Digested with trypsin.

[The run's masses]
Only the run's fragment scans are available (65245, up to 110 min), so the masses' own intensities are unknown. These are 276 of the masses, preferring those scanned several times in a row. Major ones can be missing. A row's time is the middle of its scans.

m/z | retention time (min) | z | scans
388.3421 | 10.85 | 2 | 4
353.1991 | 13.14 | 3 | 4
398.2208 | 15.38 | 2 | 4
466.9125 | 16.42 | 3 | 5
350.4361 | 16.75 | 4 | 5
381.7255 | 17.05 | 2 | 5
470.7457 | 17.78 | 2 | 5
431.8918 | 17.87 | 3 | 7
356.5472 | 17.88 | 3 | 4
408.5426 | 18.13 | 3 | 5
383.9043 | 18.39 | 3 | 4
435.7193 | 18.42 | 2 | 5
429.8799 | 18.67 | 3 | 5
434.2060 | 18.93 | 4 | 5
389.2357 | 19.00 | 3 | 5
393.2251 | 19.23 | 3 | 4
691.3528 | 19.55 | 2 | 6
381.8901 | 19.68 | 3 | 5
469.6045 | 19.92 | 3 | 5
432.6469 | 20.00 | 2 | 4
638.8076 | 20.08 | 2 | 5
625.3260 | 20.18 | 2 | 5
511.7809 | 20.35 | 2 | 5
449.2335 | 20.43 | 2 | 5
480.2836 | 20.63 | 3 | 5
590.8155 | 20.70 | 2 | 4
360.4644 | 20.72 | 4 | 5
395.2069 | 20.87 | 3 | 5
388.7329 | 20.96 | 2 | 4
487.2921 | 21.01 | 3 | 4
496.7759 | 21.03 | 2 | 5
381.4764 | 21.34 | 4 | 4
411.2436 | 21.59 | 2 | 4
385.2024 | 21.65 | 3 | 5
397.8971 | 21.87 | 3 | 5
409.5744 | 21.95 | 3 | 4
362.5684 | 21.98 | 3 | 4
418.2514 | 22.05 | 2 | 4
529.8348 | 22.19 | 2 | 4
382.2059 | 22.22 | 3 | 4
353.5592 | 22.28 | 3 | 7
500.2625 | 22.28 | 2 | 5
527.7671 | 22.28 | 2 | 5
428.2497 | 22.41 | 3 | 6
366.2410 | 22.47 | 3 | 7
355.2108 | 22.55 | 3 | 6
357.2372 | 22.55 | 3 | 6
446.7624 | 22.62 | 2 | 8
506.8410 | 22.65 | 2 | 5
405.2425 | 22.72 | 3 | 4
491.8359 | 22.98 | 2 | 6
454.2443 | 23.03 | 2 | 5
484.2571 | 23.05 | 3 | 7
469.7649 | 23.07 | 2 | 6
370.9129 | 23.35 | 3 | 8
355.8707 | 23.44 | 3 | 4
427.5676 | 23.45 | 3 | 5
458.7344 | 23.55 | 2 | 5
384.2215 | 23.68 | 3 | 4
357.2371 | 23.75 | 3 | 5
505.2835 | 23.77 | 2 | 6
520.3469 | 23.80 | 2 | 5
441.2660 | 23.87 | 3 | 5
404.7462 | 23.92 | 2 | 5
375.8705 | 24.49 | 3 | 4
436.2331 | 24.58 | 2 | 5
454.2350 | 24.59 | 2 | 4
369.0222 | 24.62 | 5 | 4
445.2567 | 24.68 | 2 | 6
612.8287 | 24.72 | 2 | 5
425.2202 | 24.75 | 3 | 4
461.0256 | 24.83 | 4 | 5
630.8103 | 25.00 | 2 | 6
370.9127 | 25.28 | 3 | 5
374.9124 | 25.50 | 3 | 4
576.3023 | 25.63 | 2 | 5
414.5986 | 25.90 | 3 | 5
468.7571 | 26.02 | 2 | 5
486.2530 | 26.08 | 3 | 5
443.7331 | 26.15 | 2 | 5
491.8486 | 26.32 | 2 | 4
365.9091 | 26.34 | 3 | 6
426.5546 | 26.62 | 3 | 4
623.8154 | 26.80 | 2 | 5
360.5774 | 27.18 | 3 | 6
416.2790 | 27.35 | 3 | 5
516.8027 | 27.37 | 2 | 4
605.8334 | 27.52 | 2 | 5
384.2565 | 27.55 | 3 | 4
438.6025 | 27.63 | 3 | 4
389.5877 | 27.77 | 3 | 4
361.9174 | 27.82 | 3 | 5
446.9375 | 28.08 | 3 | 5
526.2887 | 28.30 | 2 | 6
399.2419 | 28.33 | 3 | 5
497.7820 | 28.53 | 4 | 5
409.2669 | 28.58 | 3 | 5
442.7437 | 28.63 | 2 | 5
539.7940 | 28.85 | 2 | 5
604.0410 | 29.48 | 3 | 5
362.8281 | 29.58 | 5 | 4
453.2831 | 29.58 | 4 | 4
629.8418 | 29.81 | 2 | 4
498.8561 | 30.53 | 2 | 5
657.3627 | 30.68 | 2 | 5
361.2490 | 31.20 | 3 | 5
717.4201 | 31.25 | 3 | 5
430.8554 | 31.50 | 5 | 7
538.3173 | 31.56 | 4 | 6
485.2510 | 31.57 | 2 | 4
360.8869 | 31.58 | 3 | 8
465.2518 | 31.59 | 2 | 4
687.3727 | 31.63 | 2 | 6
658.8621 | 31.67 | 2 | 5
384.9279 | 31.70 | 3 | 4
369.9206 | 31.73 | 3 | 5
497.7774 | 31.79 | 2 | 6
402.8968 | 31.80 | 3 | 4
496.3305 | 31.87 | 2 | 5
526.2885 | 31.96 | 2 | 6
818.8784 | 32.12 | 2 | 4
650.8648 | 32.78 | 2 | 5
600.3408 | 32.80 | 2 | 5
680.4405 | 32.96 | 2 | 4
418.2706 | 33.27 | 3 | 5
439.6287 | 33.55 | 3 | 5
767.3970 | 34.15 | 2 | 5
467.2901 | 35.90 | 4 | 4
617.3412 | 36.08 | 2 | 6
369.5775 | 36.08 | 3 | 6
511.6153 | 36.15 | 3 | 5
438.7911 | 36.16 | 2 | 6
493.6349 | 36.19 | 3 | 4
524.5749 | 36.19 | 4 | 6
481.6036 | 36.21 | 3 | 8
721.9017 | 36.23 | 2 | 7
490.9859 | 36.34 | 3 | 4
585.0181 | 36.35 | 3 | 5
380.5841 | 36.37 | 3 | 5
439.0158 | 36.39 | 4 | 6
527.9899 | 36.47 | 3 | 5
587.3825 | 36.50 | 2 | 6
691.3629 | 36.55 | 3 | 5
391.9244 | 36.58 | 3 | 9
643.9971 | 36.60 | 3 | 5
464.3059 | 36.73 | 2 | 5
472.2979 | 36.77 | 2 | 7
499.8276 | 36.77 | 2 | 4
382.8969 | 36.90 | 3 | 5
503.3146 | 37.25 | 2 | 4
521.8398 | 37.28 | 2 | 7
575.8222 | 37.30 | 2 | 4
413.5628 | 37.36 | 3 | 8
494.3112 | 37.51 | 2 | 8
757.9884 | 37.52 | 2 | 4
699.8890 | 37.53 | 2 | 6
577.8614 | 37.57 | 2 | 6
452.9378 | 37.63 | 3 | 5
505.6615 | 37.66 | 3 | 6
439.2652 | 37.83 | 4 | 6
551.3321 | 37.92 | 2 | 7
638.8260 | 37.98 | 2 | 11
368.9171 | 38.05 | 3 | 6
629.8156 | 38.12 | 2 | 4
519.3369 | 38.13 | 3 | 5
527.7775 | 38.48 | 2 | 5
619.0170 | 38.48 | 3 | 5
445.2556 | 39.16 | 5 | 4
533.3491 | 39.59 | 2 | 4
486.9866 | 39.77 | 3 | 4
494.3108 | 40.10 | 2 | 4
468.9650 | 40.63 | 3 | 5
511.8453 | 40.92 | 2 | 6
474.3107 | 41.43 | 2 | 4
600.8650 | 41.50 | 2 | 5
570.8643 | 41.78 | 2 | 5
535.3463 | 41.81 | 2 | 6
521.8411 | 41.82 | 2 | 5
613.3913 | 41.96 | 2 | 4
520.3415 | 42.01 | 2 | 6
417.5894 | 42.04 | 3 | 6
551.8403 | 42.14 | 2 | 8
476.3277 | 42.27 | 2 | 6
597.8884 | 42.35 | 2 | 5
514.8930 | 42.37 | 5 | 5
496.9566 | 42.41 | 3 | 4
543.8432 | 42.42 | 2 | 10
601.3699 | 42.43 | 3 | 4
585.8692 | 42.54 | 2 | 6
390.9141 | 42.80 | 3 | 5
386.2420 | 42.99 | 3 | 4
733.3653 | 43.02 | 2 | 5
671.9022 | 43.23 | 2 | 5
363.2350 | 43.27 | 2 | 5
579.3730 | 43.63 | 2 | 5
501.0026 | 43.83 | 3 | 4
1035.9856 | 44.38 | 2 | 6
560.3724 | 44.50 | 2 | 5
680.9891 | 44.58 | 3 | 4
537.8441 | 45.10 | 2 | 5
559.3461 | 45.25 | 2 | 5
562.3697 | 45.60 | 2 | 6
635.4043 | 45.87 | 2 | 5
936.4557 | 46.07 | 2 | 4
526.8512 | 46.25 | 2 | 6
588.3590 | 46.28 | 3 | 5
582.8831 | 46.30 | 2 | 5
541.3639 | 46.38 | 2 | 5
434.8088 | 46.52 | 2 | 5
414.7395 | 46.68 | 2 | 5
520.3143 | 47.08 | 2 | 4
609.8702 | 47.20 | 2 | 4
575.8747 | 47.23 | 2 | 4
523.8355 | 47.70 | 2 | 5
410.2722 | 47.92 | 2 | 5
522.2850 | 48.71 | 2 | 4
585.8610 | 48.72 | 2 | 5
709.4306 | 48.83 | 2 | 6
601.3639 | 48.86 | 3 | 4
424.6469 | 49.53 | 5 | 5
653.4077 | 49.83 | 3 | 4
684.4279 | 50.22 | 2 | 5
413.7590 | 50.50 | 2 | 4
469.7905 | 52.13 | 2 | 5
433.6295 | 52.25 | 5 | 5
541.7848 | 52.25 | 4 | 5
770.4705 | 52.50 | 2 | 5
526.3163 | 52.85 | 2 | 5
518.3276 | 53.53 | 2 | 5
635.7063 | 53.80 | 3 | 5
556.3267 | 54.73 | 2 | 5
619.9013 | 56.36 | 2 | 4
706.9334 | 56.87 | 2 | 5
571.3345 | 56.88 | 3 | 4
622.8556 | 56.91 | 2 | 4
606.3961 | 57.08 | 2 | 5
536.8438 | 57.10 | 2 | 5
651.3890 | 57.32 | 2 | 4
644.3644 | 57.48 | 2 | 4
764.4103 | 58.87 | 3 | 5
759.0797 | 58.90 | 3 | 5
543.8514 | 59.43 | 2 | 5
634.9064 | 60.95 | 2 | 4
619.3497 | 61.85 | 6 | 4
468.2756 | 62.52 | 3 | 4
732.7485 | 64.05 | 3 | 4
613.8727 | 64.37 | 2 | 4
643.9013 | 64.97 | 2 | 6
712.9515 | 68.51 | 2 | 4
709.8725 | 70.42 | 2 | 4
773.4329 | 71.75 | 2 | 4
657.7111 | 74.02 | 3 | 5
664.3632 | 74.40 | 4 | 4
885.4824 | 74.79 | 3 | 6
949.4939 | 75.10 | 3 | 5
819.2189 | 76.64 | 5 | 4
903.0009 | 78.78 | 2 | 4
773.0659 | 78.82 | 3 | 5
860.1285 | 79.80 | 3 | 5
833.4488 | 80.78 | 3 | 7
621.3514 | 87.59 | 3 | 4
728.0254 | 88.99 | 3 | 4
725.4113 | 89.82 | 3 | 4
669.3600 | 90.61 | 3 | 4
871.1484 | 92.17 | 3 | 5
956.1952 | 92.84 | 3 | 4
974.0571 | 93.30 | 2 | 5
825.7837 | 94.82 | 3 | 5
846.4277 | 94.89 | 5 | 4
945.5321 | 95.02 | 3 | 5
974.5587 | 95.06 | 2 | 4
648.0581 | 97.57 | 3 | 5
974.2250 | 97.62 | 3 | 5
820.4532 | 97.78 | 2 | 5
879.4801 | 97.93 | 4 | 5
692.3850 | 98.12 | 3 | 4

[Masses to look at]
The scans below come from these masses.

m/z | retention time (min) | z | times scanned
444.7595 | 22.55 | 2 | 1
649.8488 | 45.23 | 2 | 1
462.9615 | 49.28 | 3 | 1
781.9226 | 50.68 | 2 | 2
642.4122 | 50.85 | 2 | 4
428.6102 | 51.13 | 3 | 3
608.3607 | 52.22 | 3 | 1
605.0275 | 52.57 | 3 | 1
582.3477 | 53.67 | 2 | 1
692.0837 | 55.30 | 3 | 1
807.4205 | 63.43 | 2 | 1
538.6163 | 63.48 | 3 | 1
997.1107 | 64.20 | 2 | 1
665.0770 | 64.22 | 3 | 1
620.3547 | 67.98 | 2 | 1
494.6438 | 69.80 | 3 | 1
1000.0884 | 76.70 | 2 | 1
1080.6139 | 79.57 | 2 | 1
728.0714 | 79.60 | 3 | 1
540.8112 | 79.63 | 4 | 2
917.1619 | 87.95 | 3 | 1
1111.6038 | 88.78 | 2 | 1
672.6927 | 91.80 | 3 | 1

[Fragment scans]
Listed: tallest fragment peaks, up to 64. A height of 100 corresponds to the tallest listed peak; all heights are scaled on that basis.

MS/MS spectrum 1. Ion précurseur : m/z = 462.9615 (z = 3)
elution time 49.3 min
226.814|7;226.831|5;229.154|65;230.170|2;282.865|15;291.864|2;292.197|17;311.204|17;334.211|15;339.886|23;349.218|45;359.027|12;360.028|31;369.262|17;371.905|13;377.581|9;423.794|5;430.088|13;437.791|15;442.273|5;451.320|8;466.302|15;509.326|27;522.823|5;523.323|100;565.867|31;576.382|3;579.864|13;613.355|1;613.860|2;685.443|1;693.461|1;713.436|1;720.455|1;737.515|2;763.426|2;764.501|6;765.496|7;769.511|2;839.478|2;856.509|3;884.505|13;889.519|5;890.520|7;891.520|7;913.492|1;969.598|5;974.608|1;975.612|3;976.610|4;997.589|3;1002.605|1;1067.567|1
Ion assignments: 229.154 -> y2+ +PL; 737.515 -> b1+ +[TMTpro]-K[TMTpro]; 369.262 -> b1++; 437.791 -> b2++ +H; 466.302 -> b3++ +G; 523.323 -> b4++ +N; 579.864 -> b5++ +I
Sequences that fit:
* [TMTpro]-K[TMTpro]HGNIPL, fairly high

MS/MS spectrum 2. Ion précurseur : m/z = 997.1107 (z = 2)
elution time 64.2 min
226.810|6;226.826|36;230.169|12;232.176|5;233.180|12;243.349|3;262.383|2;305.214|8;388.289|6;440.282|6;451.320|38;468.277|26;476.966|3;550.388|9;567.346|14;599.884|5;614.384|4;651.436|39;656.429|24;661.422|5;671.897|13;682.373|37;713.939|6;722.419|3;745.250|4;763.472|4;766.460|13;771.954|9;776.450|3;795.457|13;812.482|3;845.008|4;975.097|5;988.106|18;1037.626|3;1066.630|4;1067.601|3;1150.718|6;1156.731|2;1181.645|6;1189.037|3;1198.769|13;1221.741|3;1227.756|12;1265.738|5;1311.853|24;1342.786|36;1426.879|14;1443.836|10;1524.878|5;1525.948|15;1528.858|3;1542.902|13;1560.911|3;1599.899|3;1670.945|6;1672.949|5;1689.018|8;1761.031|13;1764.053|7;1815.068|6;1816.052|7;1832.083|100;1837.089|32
Ion assignments: 451.320 -> y1+ +K[TMTpro]; 550.388 -> y2+ +V; 651.436 -> y3+ +T; 766.460 -> y4+ +D; 1198.769 -> y5+ +K[TMTpro]; 599.884 -> y5++; 1311.853 -> y6+ +I; 656.429 -> y6++; 1426.879 -> y7+ +D; 713.939 -> y7++; 1525.948 -> y8+ +V; 763.472 -> y8++; 468.277 -> b1+ +[TMTpro]-Y; 567.346 -> b2+ +V; 682.373 -> b3+ +D; 795.457 -> b4+ +I; 1227.756 -> b5+ +K[TMTpro]; 614.384 -> b5++; 1342.786 -> b6+ +D; 671.897 -> b6++; 1443.836 -> b7+ +T; 722.419 -> b7++; 1542.902 -> b8+ +V; 771.954 -> b8++; 440.282 -> a1+; 988.106 -> prec-H2O++; 661.422 -> internal-DIK[TMTpro]; 776.450 -> internal-DIK[TMTpro]D; 305.214 -> intact tag
Sequences that fit:
* [TMTpro]-YVDIK[TMTpro]DTVK[TMTpro], high

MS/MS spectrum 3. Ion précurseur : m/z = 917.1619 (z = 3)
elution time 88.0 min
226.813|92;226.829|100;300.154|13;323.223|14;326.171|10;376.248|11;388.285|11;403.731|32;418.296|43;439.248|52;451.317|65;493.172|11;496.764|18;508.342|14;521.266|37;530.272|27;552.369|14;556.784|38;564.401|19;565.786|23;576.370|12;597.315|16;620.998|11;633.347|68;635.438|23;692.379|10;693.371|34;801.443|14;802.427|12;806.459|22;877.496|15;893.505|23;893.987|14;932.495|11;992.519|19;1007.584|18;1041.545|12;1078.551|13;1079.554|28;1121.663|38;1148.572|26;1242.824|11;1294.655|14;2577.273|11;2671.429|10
Ion assignments: 451.317 -> y1+ +K[TMTpro]; 564.401 -> y2+ +L; 635.438 -> y3+ +A; 1121.663 -> y7+; 693.371 -> b4+; 806.459 -> b5+ +L; 877.496 -> b6+ +A; 992.519 -> b7+ +D; 1079.554 -> b8+ +S; 1007.584 -> y6-NH3+; 1148.572 -> b9-H2O+; 300.154 -> internal-LAD
Sequences that fit:
* [TMTpro]-TSAELADSSFIAMPFNQALK[TMTpro], fairly high

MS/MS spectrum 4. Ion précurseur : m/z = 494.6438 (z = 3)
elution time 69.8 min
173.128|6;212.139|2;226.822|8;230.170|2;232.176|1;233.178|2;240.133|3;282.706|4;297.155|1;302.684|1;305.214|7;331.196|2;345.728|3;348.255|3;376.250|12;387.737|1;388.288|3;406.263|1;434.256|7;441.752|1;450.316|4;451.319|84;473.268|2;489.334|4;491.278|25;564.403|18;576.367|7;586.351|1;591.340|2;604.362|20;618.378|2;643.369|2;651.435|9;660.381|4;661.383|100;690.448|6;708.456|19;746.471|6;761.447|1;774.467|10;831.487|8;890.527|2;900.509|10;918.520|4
Ion assignments: 451.319 -> y1+ +K[TMTpro]; 564.403 -> y2+ +L; 282.706 -> y2++; 651.435 -> y3+ +S; 708.456 -> y4+ +G; 434.256 -> b1+ +[TMTpro]-E; 491.278 -> b2+ +G; 604.362 -> b3+ +L; 661.383 -> b4+ +G; 774.467 -> b5+ +L; 831.487 -> b6+ +G; 918.520 -> b7+ +S; 690.448 -> y4-H2O+; 345.728 -> y4-H2O++; 473.268 -> b2-H2O+; 586.351 -> b3-H2O+; 643.369 -> b4-H2O+; 900.509 -> b7-H2O+; 406.263 -> a1+; 576.367 -> a3+; 746.471 -> a5+; 890.527 -> a7+; 305.214 -> intact tag
Sequences that fit:
* [TMTpro]-EGLGLGSLK[TMTpro], high

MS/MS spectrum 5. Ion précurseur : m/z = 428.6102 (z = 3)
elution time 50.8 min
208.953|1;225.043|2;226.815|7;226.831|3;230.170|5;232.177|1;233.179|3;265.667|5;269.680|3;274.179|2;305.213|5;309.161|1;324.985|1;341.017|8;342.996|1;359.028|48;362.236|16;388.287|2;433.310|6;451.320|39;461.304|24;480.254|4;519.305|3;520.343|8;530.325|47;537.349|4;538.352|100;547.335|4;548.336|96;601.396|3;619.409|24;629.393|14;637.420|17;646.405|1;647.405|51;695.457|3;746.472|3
Ion assignments: 451.320 -> y1+ +K[TMTpro]; 538.352 -> y2+ +S; 269.680 -> y2++; 637.420 -> y3+ +V; 362.236 -> b1+ +[TMTpro]-G; 461.304 -> b2+ +V; 548.336 -> b3+ +S; 647.405 -> b4+ +V; 746.472 -> b5+ +V; 619.409 -> y3-H2O+; 530.325 -> b3-H2O+; 629.393 -> b4-H2O+; 433.310 -> a2+; 520.343 -> a3+; 305.213 -> intact tag
Sequences that fit:
* [TMTpro]-GVSVVSK[TMTpro], high

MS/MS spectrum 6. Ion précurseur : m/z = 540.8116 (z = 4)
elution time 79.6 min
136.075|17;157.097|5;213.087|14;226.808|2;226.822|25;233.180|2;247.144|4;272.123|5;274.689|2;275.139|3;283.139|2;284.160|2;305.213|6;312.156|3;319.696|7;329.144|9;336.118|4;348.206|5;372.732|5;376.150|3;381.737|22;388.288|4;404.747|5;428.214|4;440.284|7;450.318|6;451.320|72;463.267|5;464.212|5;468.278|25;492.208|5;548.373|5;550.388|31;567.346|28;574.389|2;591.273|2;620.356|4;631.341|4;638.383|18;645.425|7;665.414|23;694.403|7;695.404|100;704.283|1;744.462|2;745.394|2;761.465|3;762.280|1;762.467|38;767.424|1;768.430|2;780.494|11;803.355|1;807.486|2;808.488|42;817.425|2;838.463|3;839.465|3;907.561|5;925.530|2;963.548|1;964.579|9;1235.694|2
Ion assignments: 451.320 -> y1+ +K[TMTpro]; 550.388 -> y2+ +V; 665.414 -> y3+ +D; 762.467 -> y4+ +P; 381.737 -> y4++; 925.530 -> y5+ +Y; 463.267 -> y5++; 468.278 -> b1+ +[TMTpro]-Y; 567.346 -> b2+ +V; 638.383 -> b3+ +A; 695.404 -> b4+ +G; 808.488 -> b5+ +I; 907.561 -> b6+ +V; 964.579 -> b7+ +G; 1235.694 -> b10+ +VGD; 744.462 -> y4-H2O+; 372.732 -> y4-H2O++; 838.463 -> y14-NH3++; 440.284 -> a1+; 780.494 -> a5+; 157.097 -> internal-VG; 213.087 -> internal-PD; 272.123 -> internal-VGD; 312.156 -> internal-PDV; 329.144 -> internal-GVGD; 336.118 -> internal-GDY; 376.150 -> internal-DYP; 136.075 -> Imm-Y; 305.213 -> intact tag
Sequences that fit:
* [TMTpro]-YVAGIVGVGDYPDVK[TMTpro], high

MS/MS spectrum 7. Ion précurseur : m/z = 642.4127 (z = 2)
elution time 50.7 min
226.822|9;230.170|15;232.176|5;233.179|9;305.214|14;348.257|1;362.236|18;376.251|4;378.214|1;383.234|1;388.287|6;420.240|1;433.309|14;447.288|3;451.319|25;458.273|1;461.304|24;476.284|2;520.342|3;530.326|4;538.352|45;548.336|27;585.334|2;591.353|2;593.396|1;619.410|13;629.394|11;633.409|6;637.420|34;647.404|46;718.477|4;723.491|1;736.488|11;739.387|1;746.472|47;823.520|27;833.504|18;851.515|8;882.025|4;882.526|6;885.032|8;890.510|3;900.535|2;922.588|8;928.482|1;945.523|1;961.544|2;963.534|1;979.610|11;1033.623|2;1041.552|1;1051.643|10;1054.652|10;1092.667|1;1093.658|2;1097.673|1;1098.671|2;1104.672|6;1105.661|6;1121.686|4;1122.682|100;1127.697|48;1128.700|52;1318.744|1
Same neutral mass as scan 5, in a different charge state and at about the same time. Recurring here: that scan's b1+, b2+, b3+, b4+, b5+, y1+, y2+ and y3+.
Ion assignments: 451.319 -> y1+ +K[TMTpro]; 538.352 -> y2+ +S; 637.420 -> y3+ +V; 736.488 -> y4+ +V; 823.520 -> y5+ +S; 922.588 -> y6+ +V; 362.236 -> b1+ +[TMTpro]-G; 461.304 -> b2+ +V; 548.336 -> b3+ +S; 647.404 -> b4+ +V; 746.472 -> b5+ +V; 833.504 -> b6+ +S; 619.410 -> y3-H2O+; 718.477 -> y4-H2O+; 530.326 -> b3-H2O+; 629.394 -> b4-H2O+; 433.309 -> a2+; 520.342 -> a3+; 633.409 -> prec-H2O++; 305.214 -> intact tag
Sequences that fit:
* [TMTpro]-GVSVVSK[TMTpro], high

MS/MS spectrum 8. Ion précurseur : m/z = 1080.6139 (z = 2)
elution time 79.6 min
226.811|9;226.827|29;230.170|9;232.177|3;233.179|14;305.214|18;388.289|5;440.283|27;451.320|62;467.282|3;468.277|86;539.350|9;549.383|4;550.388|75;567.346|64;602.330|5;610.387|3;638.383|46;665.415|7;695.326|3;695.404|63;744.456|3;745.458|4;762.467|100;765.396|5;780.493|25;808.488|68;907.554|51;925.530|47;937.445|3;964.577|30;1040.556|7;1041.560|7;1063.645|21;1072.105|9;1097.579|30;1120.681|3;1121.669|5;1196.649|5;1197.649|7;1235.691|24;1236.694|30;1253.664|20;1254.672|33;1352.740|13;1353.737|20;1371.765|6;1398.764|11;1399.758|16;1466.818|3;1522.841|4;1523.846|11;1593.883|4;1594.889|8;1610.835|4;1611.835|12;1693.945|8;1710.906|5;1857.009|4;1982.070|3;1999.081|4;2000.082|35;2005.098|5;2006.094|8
The same neutral mass as scan 6, in a different charge state and at about the same time. Recurring here: that scan's b6+, b7+, b10+, y1+, y2+, y3+, y4+ and y5+.
Ion assignments: 451.320 -> y1+ +K[TMTpro]; 550.388 -> y2+ +V; 665.415 -> y3+ +D; 762.467 -> y4+ +P; 925.530 -> y5+ +Y; 1040.556 -> y6+ +D; 1097.579 -> y7+ +G; 1196.649 -> y8+ +V; 1253.664 -> y9+ +G; 1352.740 -> y10+ +V; 1522.841 -> y12+ +GI; 1593.883 -> y13+ +A; 468.277 -> b1+ +[TMTpro]-Y; 567.346 -> b2+ +V; 638.383 -> b3+ +A; 695.404 -> b4+ +G; 808.488 -> b5+ +I; 907.554 -> b6+ +V; 964.577 -> b7+ +G; 1063.645 -> b8+ +V; 1235.691 -> b10+ +GD; 1398.764 -> b11+ +Y; 1610.835 -> b13+ +PD; 744.456 -> y4-H2O+; 440.283 -> a1+; 539.350 -> a2+; 610.387 -> a3+; 780.493 -> a5+; 1072.105 -> prec-NH3++; 305.214 -> intact tag; 1041.560 -> y6+ isotope; 1197.649 -> y8+ isotope; 1236.694 -> b10+ isotope; 1353.737 -> y10+ isotope; 1399.758 -> b11+ isotope
Sequences that fit:
* [TMTpro]-YVAGIVGVGDYPDVK[TMTpro], high

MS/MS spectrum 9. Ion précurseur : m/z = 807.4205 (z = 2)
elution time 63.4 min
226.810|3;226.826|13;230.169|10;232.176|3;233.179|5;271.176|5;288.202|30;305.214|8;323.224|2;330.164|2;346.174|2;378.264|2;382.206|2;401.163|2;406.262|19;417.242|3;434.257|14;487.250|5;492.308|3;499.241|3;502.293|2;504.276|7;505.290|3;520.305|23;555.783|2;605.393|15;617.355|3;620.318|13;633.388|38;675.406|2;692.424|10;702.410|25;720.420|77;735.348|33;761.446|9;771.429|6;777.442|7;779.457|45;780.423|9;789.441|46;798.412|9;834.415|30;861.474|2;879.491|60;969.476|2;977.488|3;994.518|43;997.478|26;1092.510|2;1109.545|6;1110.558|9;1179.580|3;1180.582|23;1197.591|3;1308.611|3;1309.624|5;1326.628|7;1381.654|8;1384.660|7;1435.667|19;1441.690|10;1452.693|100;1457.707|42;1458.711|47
Ion assignments: 288.202 -> y2+ +LR; 417.242 -> y3+ +E; 504.276 -> y4+ +S; 617.355 -> y5+ +I; 780.423 -> y6+ +Y; 879.491 -> y7+ +V; 994.518 -> y8+ +D; 1109.545 -> y9+ +D; 1180.582 -> y10+ +A; 434.257 -> b1+ +[TMTpro]-E; 505.290 -> b2+ +A; 620.318 -> b3+ +D; 735.348 -> b4+ +D; 834.415 -> b5+ +V; 997.478 -> b6+ +Y; 1110.558 -> b7+ +I; 1197.591 -> b8+ +S; 1326.628 -> b9+ +E; 271.176 -> y2-NH3+; 487.250 -> y4-NH3+; 382.206 -> y6-NH3++; 861.474 -> y7-H2O+; 977.488 -> y8-NH3+; 1092.510 -> y9-NH3+; 1179.580 -> b8-H2O+; 406.262 -> a1+; 969.476 -> a6+; 798.412 -> prec-H2O++; 330.164 -> internal-ISE; 401.163 -> internal-ADDV; 305.214 -> intact tag
Sequences that fit:
* [TMTpro]-EADDVYISELR, high

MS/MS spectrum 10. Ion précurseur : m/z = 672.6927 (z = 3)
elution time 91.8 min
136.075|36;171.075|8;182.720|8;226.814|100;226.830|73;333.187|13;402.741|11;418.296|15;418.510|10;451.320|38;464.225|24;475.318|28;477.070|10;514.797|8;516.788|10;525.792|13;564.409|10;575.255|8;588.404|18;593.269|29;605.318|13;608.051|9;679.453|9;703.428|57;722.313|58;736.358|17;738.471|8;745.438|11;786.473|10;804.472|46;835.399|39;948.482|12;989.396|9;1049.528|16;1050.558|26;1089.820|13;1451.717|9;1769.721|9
Ion assignments: 333.187 -> y3+ +ASR; 464.225 -> y4+ +M; 593.269 -> y5+ +E; 722.313 -> y6+ +E; 835.399 -> y7+ +L; 948.482 -> y8+ +L; 1049.528 -> y9+ +T; 418.296 -> b1+ +[TMTpro]-L; 475.318 -> b2+ +G; 588.404 -> b3+ +I; 703.428 -> b4+ +D; 804.472 -> b5+ +T; 575.255 -> y5-H2O+; 786.473 -> b5-H2O+; 136.075 -> Imm-Y
Sequences that fit:
* [TMTpro]-LGIDTYTLLEEMASR, high

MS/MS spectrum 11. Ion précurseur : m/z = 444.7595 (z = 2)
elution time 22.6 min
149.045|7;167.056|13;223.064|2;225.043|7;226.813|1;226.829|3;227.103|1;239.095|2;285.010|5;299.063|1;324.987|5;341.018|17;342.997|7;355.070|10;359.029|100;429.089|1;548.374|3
Ion assignments: none
Sequences that fit: none found

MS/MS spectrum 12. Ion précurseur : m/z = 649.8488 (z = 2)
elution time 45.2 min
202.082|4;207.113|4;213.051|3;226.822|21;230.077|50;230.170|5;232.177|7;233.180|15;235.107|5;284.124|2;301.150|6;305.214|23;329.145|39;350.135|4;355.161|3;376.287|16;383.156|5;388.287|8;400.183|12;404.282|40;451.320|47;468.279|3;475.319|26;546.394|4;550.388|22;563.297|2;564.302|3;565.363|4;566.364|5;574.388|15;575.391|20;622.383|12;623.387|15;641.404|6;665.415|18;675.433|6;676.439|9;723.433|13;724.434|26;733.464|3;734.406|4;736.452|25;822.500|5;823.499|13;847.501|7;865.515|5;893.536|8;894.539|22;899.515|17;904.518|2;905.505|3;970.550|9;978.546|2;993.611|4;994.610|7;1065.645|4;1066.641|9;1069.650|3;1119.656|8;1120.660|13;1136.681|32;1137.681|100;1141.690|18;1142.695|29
Ion assignments: 451.320 -> y1+ +K[TMTpro]; 550.388 -> y2+ +V; 665.415 -> y3+ +D; 736.452 -> y4+ +A; 899.515 -> y5+ +Y; 970.550 -> y6+ +A; 230.077 -> b2+ +DN; 329.145 -> b3+ +V; 400.183 -> b4+ +A; 213.051 -> b2-NH3+; 383.156 -> b4-NH3+; 202.082 -> a2+; 301.150 -> a3+; 350.135 -> internal-YAD; 305.214 -> intact tag
Sequences that fit:
* DNVAYADVK[TMTpro], high

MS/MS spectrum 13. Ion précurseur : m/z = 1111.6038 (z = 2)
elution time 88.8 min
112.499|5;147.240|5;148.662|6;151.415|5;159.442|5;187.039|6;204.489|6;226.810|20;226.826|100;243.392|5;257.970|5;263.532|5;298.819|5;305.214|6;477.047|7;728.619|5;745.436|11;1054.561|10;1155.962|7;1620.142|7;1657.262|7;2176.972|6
Ion assignments: none
Sequences that fit: no reliable match

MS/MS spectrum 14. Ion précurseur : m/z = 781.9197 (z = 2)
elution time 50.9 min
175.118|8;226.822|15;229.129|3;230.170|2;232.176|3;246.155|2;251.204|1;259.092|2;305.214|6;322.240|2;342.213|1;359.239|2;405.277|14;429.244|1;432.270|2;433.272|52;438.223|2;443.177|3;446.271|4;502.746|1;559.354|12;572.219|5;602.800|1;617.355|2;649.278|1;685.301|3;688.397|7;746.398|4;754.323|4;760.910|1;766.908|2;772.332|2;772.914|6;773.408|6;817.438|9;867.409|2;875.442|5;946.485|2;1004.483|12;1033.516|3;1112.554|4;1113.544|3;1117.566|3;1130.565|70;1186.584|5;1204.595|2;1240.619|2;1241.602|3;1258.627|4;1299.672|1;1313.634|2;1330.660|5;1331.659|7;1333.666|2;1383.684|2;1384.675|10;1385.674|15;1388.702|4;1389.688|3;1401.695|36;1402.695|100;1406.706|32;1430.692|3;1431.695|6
Ion assignments: 175.118 -> y1+ +R; 246.155 -> y2+ +A; 359.239 -> y3+ +I; 446.271 -> y4+ +S; 559.354 -> y5+ +L; 688.397 -> y6+ +E; 817.438 -> y7+ +E; 946.485 -> y8+ +Q[Deamidated]; 1033.516 -> y9+ +S; 1130.565 -> y10+ +P; 433.272 -> b1+ +[TMTpro]-Q; 617.355 -> b3+ +PS; 746.398 -> b4+ +Q[Deamidated]; 875.442 -> b5+ +E; 1004.483 -> b6+ +E; 1117.566 -> b7+ +L; 1204.595 -> b8+ +S; 229.129 -> y2-NH3+; 342.213 -> y3-NH3+; 429.244 -> y4-NH3+; 1112.554 -> y10-H2O+; 1113.544 -> y10-NH3+; 1186.584 -> b8-H2O+; 1299.672 -> b9-H2O+; 405.277 -> a1+; 772.914 -> prec-H2O++; 773.408 -> prec-NH3++; 259.092 -> internal-Q[Deamidated]E; 443.177 -> internal-PSQ[Deamidated]E; 572.219 -> internal-PSQ[Deamidated]EE; 685.301 -> internal-PSQ[Deamidated]EEL; 305.214 -> intact tag
Sequences that fit:
* [TMTpro]-QPSQ[Deamidated]EELSIAR, high

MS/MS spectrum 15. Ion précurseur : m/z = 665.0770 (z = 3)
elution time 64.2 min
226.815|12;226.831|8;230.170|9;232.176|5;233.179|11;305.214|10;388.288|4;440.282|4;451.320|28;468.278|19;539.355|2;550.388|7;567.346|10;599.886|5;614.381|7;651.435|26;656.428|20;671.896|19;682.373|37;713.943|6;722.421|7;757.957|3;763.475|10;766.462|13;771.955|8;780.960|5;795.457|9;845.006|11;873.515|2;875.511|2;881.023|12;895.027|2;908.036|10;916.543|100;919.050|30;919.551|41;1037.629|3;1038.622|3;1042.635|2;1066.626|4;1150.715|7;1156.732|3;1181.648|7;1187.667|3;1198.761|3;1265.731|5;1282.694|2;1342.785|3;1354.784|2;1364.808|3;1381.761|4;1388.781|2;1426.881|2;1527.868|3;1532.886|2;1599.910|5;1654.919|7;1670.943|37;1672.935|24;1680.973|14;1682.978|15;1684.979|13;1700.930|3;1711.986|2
The same neutral mass as scan 2, at another charge and at about the same time. Recurring here: scan 2's y3+, y4+, y5+, y5++, y6++, y7+, y7++ and y8++.
Ion assignments: 451.320 -> y1+ +K[TMTpro]; 550.388 -> y2+ +V; 651.435 -> y3+ +T; 766.462 -> y4+ +D; 1198.761 -> y5+ +K[TMTpro]; 599.886 -> y5++; 656.428 -> y6++ +I; 1426.881 -> y7+ +D; 713.943 -> y7++; 763.475 -> y8++ +V; 468.278 -> b1+ +[TMTpro]-Y; 567.346 -> b2+ +V; 682.373 -> b3+ +D; 795.457 -> b4+ +I; 614.381 -> b5++ +K[TMTpro]; 1342.785 -> b6+ +D; 671.896 -> b6++; 722.421 -> b7++ +T; 771.955 -> b8++ +V; 440.282 -> a1+; 539.355 -> a2+; 305.214 -> intact tag
Sequences that fit:
* [TMTpro]-YVDIK[TMTpro]DTVK[TMTpro], high

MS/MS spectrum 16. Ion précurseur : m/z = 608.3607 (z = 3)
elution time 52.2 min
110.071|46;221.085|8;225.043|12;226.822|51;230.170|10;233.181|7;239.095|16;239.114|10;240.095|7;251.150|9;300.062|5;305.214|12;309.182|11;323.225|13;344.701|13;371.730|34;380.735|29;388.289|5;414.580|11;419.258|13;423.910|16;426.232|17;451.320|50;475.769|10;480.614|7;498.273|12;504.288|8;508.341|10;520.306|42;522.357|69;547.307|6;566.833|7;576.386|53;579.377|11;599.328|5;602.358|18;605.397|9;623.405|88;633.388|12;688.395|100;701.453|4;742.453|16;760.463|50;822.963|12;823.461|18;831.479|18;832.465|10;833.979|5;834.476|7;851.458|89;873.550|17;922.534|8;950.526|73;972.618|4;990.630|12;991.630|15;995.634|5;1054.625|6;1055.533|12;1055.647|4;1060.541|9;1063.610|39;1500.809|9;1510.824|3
Ion assignments: 451.320 -> y1+ +K[TMTpro]; 522.357 -> y2+ +A; 623.405 -> y3+ +T; 760.463 -> y4+ +H; 380.735 -> y4++; 873.550 -> y5+ +I; 972.618 -> y6+ +V; 419.258 -> b1+ +[TMTpro]-N; 520.306 -> b2+ +T; 688.395 -> b4+ +PA; 851.458 -> b5+ +Y; 950.526 -> b6+ +V; 1063.610 -> b7+ +I; 605.397 -> y3-H2O+; 742.453 -> y4-H2O+; 371.730 -> y4-H2O++; 823.461 -> a5+; 922.534 -> a6+; 602.358 -> prec-H2O+++; 239.114 -> internal-HT; 251.150 -> internal-IH; 110.071 -> Imm-H; 305.214 -> intact tag
Sequences that fit:
* [TMTpro]-NTPAYVIHTAK[TMTpro], high

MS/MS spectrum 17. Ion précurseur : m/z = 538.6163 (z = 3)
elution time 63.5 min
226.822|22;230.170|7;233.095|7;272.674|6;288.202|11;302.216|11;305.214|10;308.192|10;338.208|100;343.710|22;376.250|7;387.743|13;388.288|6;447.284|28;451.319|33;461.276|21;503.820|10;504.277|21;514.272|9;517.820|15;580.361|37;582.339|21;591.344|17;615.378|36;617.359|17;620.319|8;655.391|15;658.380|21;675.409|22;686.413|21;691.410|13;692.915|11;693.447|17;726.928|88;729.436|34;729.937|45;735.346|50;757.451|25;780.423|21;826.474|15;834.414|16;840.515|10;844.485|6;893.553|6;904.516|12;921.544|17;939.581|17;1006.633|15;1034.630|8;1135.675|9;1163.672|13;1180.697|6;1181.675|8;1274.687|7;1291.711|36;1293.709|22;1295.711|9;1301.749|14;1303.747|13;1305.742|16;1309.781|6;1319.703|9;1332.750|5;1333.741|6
Same neutral mass as scan 9, in a different charge state and at about the same time. Shared peaks include scan 9's b3+, b4+, b5+, y2+, y4+, y5+ and y6+.
Ion assignments: 288.202 -> y2+ +LR; 504.277 -> y4+ +SE; 617.359 -> y5+ +I; 780.423 -> y6+ +Y; 620.319 -> b3+ +[TMTpro]-EAD; 735.346 -> b4+ +D; 834.414 -> b5+ +V; 305.214 -> intact tag
Sequences that fit:
* [TMTpro]-EADDVYISELR, fairly high
Likely also present: [TMTpro]-RVDVFIEK[TMTpro], charge 3, m/z 538.67; its peaks: 451.319 -> y1+; 580.361 -> y2+; 675.409 -> b3+; 693.447 -> y3+; 840.515 -> y4+; 921.544 -> b5+; 939.581 -> y5+; 1034.630 -> b6+; 1163.672 -> b7+

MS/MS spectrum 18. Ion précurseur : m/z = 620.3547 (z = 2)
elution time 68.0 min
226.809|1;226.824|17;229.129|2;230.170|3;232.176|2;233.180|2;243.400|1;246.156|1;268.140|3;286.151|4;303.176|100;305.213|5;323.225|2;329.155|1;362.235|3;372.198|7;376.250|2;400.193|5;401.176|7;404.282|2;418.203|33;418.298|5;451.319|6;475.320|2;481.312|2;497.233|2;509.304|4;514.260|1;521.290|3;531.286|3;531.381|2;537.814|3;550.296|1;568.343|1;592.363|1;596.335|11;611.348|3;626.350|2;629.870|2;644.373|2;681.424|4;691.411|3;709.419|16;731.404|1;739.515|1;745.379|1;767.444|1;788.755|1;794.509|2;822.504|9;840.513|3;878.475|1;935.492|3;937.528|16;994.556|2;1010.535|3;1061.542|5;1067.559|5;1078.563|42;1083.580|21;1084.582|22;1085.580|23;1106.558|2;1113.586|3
Ion assignments: 246.156 -> y2+ +AR; 303.176 -> y3+ +G; 418.203 -> y4+ +N[Deamidated]; 531.286 -> y5+ +L; 644.373 -> y6+ +L; 731.404 -> y7+ +S; 878.475 -> y8+ +F; 362.235 -> b1+ +[TMTpro]-G; 509.304 -> b2+ +F; 596.335 -> b3+ +S; 709.419 -> b4+ +L; 822.504 -> b5+ +L; 937.528 -> b6+ +N[Deamidated]; 994.556 -> b7+ +G; 229.129 -> y2-NH3+; 286.151 -> y3-NH3+; 400.193 -> y4-H2O+; 401.176 -> y4-NH3+; 514.260 -> y5-NH3+; 691.411 -> b4-H2O+; 481.312 -> a2+; 568.343 -> a3+; 681.424 -> a4+; 794.509 -> a5+; 611.348 -> prec-H2O++; 305.213 -> intact tag
Sequences that fit:
* [TMTpro]-GFSLLN[Deamidated]GAR, high

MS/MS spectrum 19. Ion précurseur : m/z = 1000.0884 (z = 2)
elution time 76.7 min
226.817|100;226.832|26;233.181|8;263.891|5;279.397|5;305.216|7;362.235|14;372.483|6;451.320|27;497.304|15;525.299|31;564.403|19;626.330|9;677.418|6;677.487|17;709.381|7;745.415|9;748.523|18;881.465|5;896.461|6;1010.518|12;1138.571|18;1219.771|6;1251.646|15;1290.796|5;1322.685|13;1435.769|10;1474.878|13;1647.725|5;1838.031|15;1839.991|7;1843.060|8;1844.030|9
Ion assignments: 451.320 -> y1+ +K[TMTpro]; 564.403 -> y2+ +L; 677.487 -> y3+ +L; 748.523 -> y4+ +A; 1219.771 -> y8+; 1290.796 -> y9+ +A; 1474.878 -> y11+ +PS; 362.235 -> b1+ +[TMTpro]-G; 525.299 -> b2+ +Y; 709.381 -> b4+ +PS; 881.465 -> b6+ +AT; 1010.518 -> b7+ +E; 1138.571 -> b8+ +Q; 1251.646 -> b9+ +I; 1322.685 -> b10+ +A; 1435.769 -> b11+ +L; 497.304 -> a2+; 305.216 -> intact tag
Sequences that fit:
* [TMTpro]-GYPSATEQIALLK[TMTpro], high

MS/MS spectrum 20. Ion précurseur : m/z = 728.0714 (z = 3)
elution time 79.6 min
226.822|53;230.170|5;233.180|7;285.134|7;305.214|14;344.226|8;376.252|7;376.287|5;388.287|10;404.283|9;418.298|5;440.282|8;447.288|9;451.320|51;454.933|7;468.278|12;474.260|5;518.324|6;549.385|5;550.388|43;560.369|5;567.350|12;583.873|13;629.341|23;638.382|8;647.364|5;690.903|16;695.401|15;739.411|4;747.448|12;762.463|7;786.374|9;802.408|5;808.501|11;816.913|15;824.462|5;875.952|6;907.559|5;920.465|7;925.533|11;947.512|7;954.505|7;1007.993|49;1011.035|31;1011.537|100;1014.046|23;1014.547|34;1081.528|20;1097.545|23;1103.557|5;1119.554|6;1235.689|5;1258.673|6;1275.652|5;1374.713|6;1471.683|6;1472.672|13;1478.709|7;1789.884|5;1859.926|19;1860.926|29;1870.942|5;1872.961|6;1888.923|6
Ion assignments: none
Sequences that fit: not identified

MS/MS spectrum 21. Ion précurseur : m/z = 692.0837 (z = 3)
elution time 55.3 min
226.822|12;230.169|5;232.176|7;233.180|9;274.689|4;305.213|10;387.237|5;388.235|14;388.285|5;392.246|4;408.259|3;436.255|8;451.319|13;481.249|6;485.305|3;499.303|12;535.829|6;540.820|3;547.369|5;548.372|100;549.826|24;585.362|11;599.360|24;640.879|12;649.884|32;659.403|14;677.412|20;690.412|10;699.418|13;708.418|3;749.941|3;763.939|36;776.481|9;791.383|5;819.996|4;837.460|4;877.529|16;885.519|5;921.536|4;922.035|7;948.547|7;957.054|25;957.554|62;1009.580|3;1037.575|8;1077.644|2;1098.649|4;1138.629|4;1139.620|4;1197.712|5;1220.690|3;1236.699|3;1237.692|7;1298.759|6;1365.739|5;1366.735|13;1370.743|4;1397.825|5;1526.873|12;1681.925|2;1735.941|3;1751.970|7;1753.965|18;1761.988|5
Ion assignments: 451.319 -> y1+ +K[TMTpro]; 548.372 -> y2+ +P; 274.689 -> y2++; 677.412 -> y3+ +E; 776.481 -> y4+ +V; 877.529 -> y5+ +T; 1077.644 -> y7+ +TV; 819.996 -> y9++ +K[TMTpro]E; 436.255 -> b1+ +[TMTpro]-M; 499.303 -> b3++ +K[TMTpro]E; 1098.649 -> b4+ +T; 549.826 -> b4++; 1197.712 -> b5+ +V; 599.360 -> b5++; 1298.759 -> b6+ +T; 649.884 -> b6++; 1397.825 -> b7+ +V; 699.418 -> b7++; 1526.873 -> b8+ +E; 763.939 -> b8++; 659.403 -> y3-H2O+; 540.820 -> b4-H2O++; 640.879 -> b6-H2O++; 690.412 -> b7-H2O++; 408.259 -> a1+; 305.213 -> intact tag
Sequences that fit:
* [TMTpro]-MK[TMTpro]ETVTVEPK[TMTpro], high

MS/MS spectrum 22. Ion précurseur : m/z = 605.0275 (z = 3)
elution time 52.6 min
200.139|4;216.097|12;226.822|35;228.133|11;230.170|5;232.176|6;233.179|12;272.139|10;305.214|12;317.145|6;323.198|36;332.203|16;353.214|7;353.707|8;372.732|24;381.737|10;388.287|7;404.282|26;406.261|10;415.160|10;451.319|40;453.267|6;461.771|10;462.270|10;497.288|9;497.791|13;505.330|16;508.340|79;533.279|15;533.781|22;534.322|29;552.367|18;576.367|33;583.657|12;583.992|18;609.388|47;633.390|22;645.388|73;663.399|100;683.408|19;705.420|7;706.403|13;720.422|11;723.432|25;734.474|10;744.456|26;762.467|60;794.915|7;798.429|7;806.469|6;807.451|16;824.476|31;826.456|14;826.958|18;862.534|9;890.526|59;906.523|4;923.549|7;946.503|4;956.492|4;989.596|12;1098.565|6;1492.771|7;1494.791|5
Ion assignments: 451.319 -> y1+ +K[TMTpro]; 508.340 -> y2+ +G; 609.388 -> y3+ +T; 723.432 -> y4+ +N; 824.476 -> y5+ +T; 923.549 -> y6+ +V; 404.282 -> b1+ +[TMTpro]-V; 505.330 -> b2+ +T; 576.367 -> b3+ +A; 663.399 -> b4+ +S; 762.467 -> b5+ +V; 890.526 -> b6+ +Q; 989.596 -> b7+ +V; 705.420 -> y4-H2O+; 706.403 -> y4-NH3+; 353.214 -> y4-H2O++; 353.707 -> y4-NH3++; 806.469 -> y5-H2O+; 807.451 -> y5-NH3+; 906.523 -> y6-NH3+; 453.267 -> y6-H2O++; 645.388 -> b4-H2O+; 744.456 -> b5-H2O+; 734.474 -> a5+; 862.534 -> a6+; 200.139 -> internal-VQ-CO; 216.097 -> internal-TN; 228.133 -> internal-VQ; 317.145 -> internal-TNT; 305.214 -> intact tag
Sequences that fit:
* [TMTpro]-VTASVQVTNTGK[TMTpro], high

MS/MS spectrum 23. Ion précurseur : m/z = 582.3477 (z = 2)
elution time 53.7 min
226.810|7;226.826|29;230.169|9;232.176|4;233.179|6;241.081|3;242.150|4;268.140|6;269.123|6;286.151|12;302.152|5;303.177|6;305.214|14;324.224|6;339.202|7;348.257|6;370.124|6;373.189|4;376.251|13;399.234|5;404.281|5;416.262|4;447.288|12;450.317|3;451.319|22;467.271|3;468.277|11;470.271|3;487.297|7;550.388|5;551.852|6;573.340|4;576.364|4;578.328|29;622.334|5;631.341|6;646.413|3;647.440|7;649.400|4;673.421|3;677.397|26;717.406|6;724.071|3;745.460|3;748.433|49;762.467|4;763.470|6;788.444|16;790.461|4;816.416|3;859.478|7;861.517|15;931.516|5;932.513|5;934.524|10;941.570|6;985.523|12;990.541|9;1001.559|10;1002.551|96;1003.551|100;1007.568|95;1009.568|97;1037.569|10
Ion assignments: 303.177 -> y2+ +QR; 416.262 -> y3+ +L; 487.297 -> y4+ +A; 717.406 -> y6+ +MV; 788.444 -> y7+ +A; 376.251 -> b1+ +[TMTpro]-A; 447.288 -> b2+ +A; 578.328 -> b3+ +M; 677.397 -> b4+ +V; 748.433 -> b5+ +A; 861.517 -> b6+ +L; 286.151 -> y2-NH3+; 399.234 -> y3-NH3+; 470.271 -> y4-NH3+; 348.257 -> a1+; 649.400 -> a4+; 573.340 -> prec-H2O++; 302.152 -> internal-AMV; 373.189 -> internal-AMVA; 305.214 -> intact tag
Sequences that fit:
* [TMTpro]-AAMVALQR, high

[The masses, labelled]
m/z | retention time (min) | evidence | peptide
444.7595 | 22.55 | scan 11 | no label
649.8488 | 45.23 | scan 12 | DNVAYADVK[TMTpro]
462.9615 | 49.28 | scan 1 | [TMTpro]-K[TMTpro]HGNIPL
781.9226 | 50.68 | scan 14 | [TMTpro]-QPSQ[Deamidated]EELSIAR
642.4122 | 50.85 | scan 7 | [TMTpro]-GVSVVSK[TMTpro]
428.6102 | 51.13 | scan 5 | [TMTpro]-GVSVVSK[TMTpro]
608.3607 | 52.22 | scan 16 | [TMTpro]-NTPAYVIHTAK[TMTpro]
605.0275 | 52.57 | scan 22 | [TMTpro]-VTASVQVTNTGK[TMTpro]
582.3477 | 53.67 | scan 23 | [TMTpro]-AAMVALQR
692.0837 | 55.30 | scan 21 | [TMTpro]-MK[TMTpro]ETVTVEPK[TMTpro]
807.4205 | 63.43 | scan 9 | [TMTpro]-EADDVYISELR
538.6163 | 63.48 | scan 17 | [TMTpro]-EADDVYISELR
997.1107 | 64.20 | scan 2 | [TMTpro]-YVDIK[TMTpro]DTVK[TMTpro]
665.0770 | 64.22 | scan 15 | [TMTpro]-YVDIK[TMTpro]DTVK[TMTpro]
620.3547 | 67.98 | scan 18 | [TMTpro]-GFSLLN[Deamidated]GAR
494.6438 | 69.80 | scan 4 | [TMTpro]-EGLGLGSLK[TMTpro]
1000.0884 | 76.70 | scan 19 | [TMTpro]-GYPSATEQIALLK[TMTpro]
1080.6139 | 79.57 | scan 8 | [TMTpro]-YVAGIVGVGDYPDVK[TMTpro]
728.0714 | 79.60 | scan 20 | no label
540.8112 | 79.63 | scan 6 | [TMTpro]-YVAGIVGVGDYPDVK[TMTpro]
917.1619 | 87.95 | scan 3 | [TMTpro]-TSAELADSSFIAMPFNQALK[TMTpro]
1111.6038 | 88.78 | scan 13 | no label
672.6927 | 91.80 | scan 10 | [TMTpro]-LGIDTYTLLEEMASR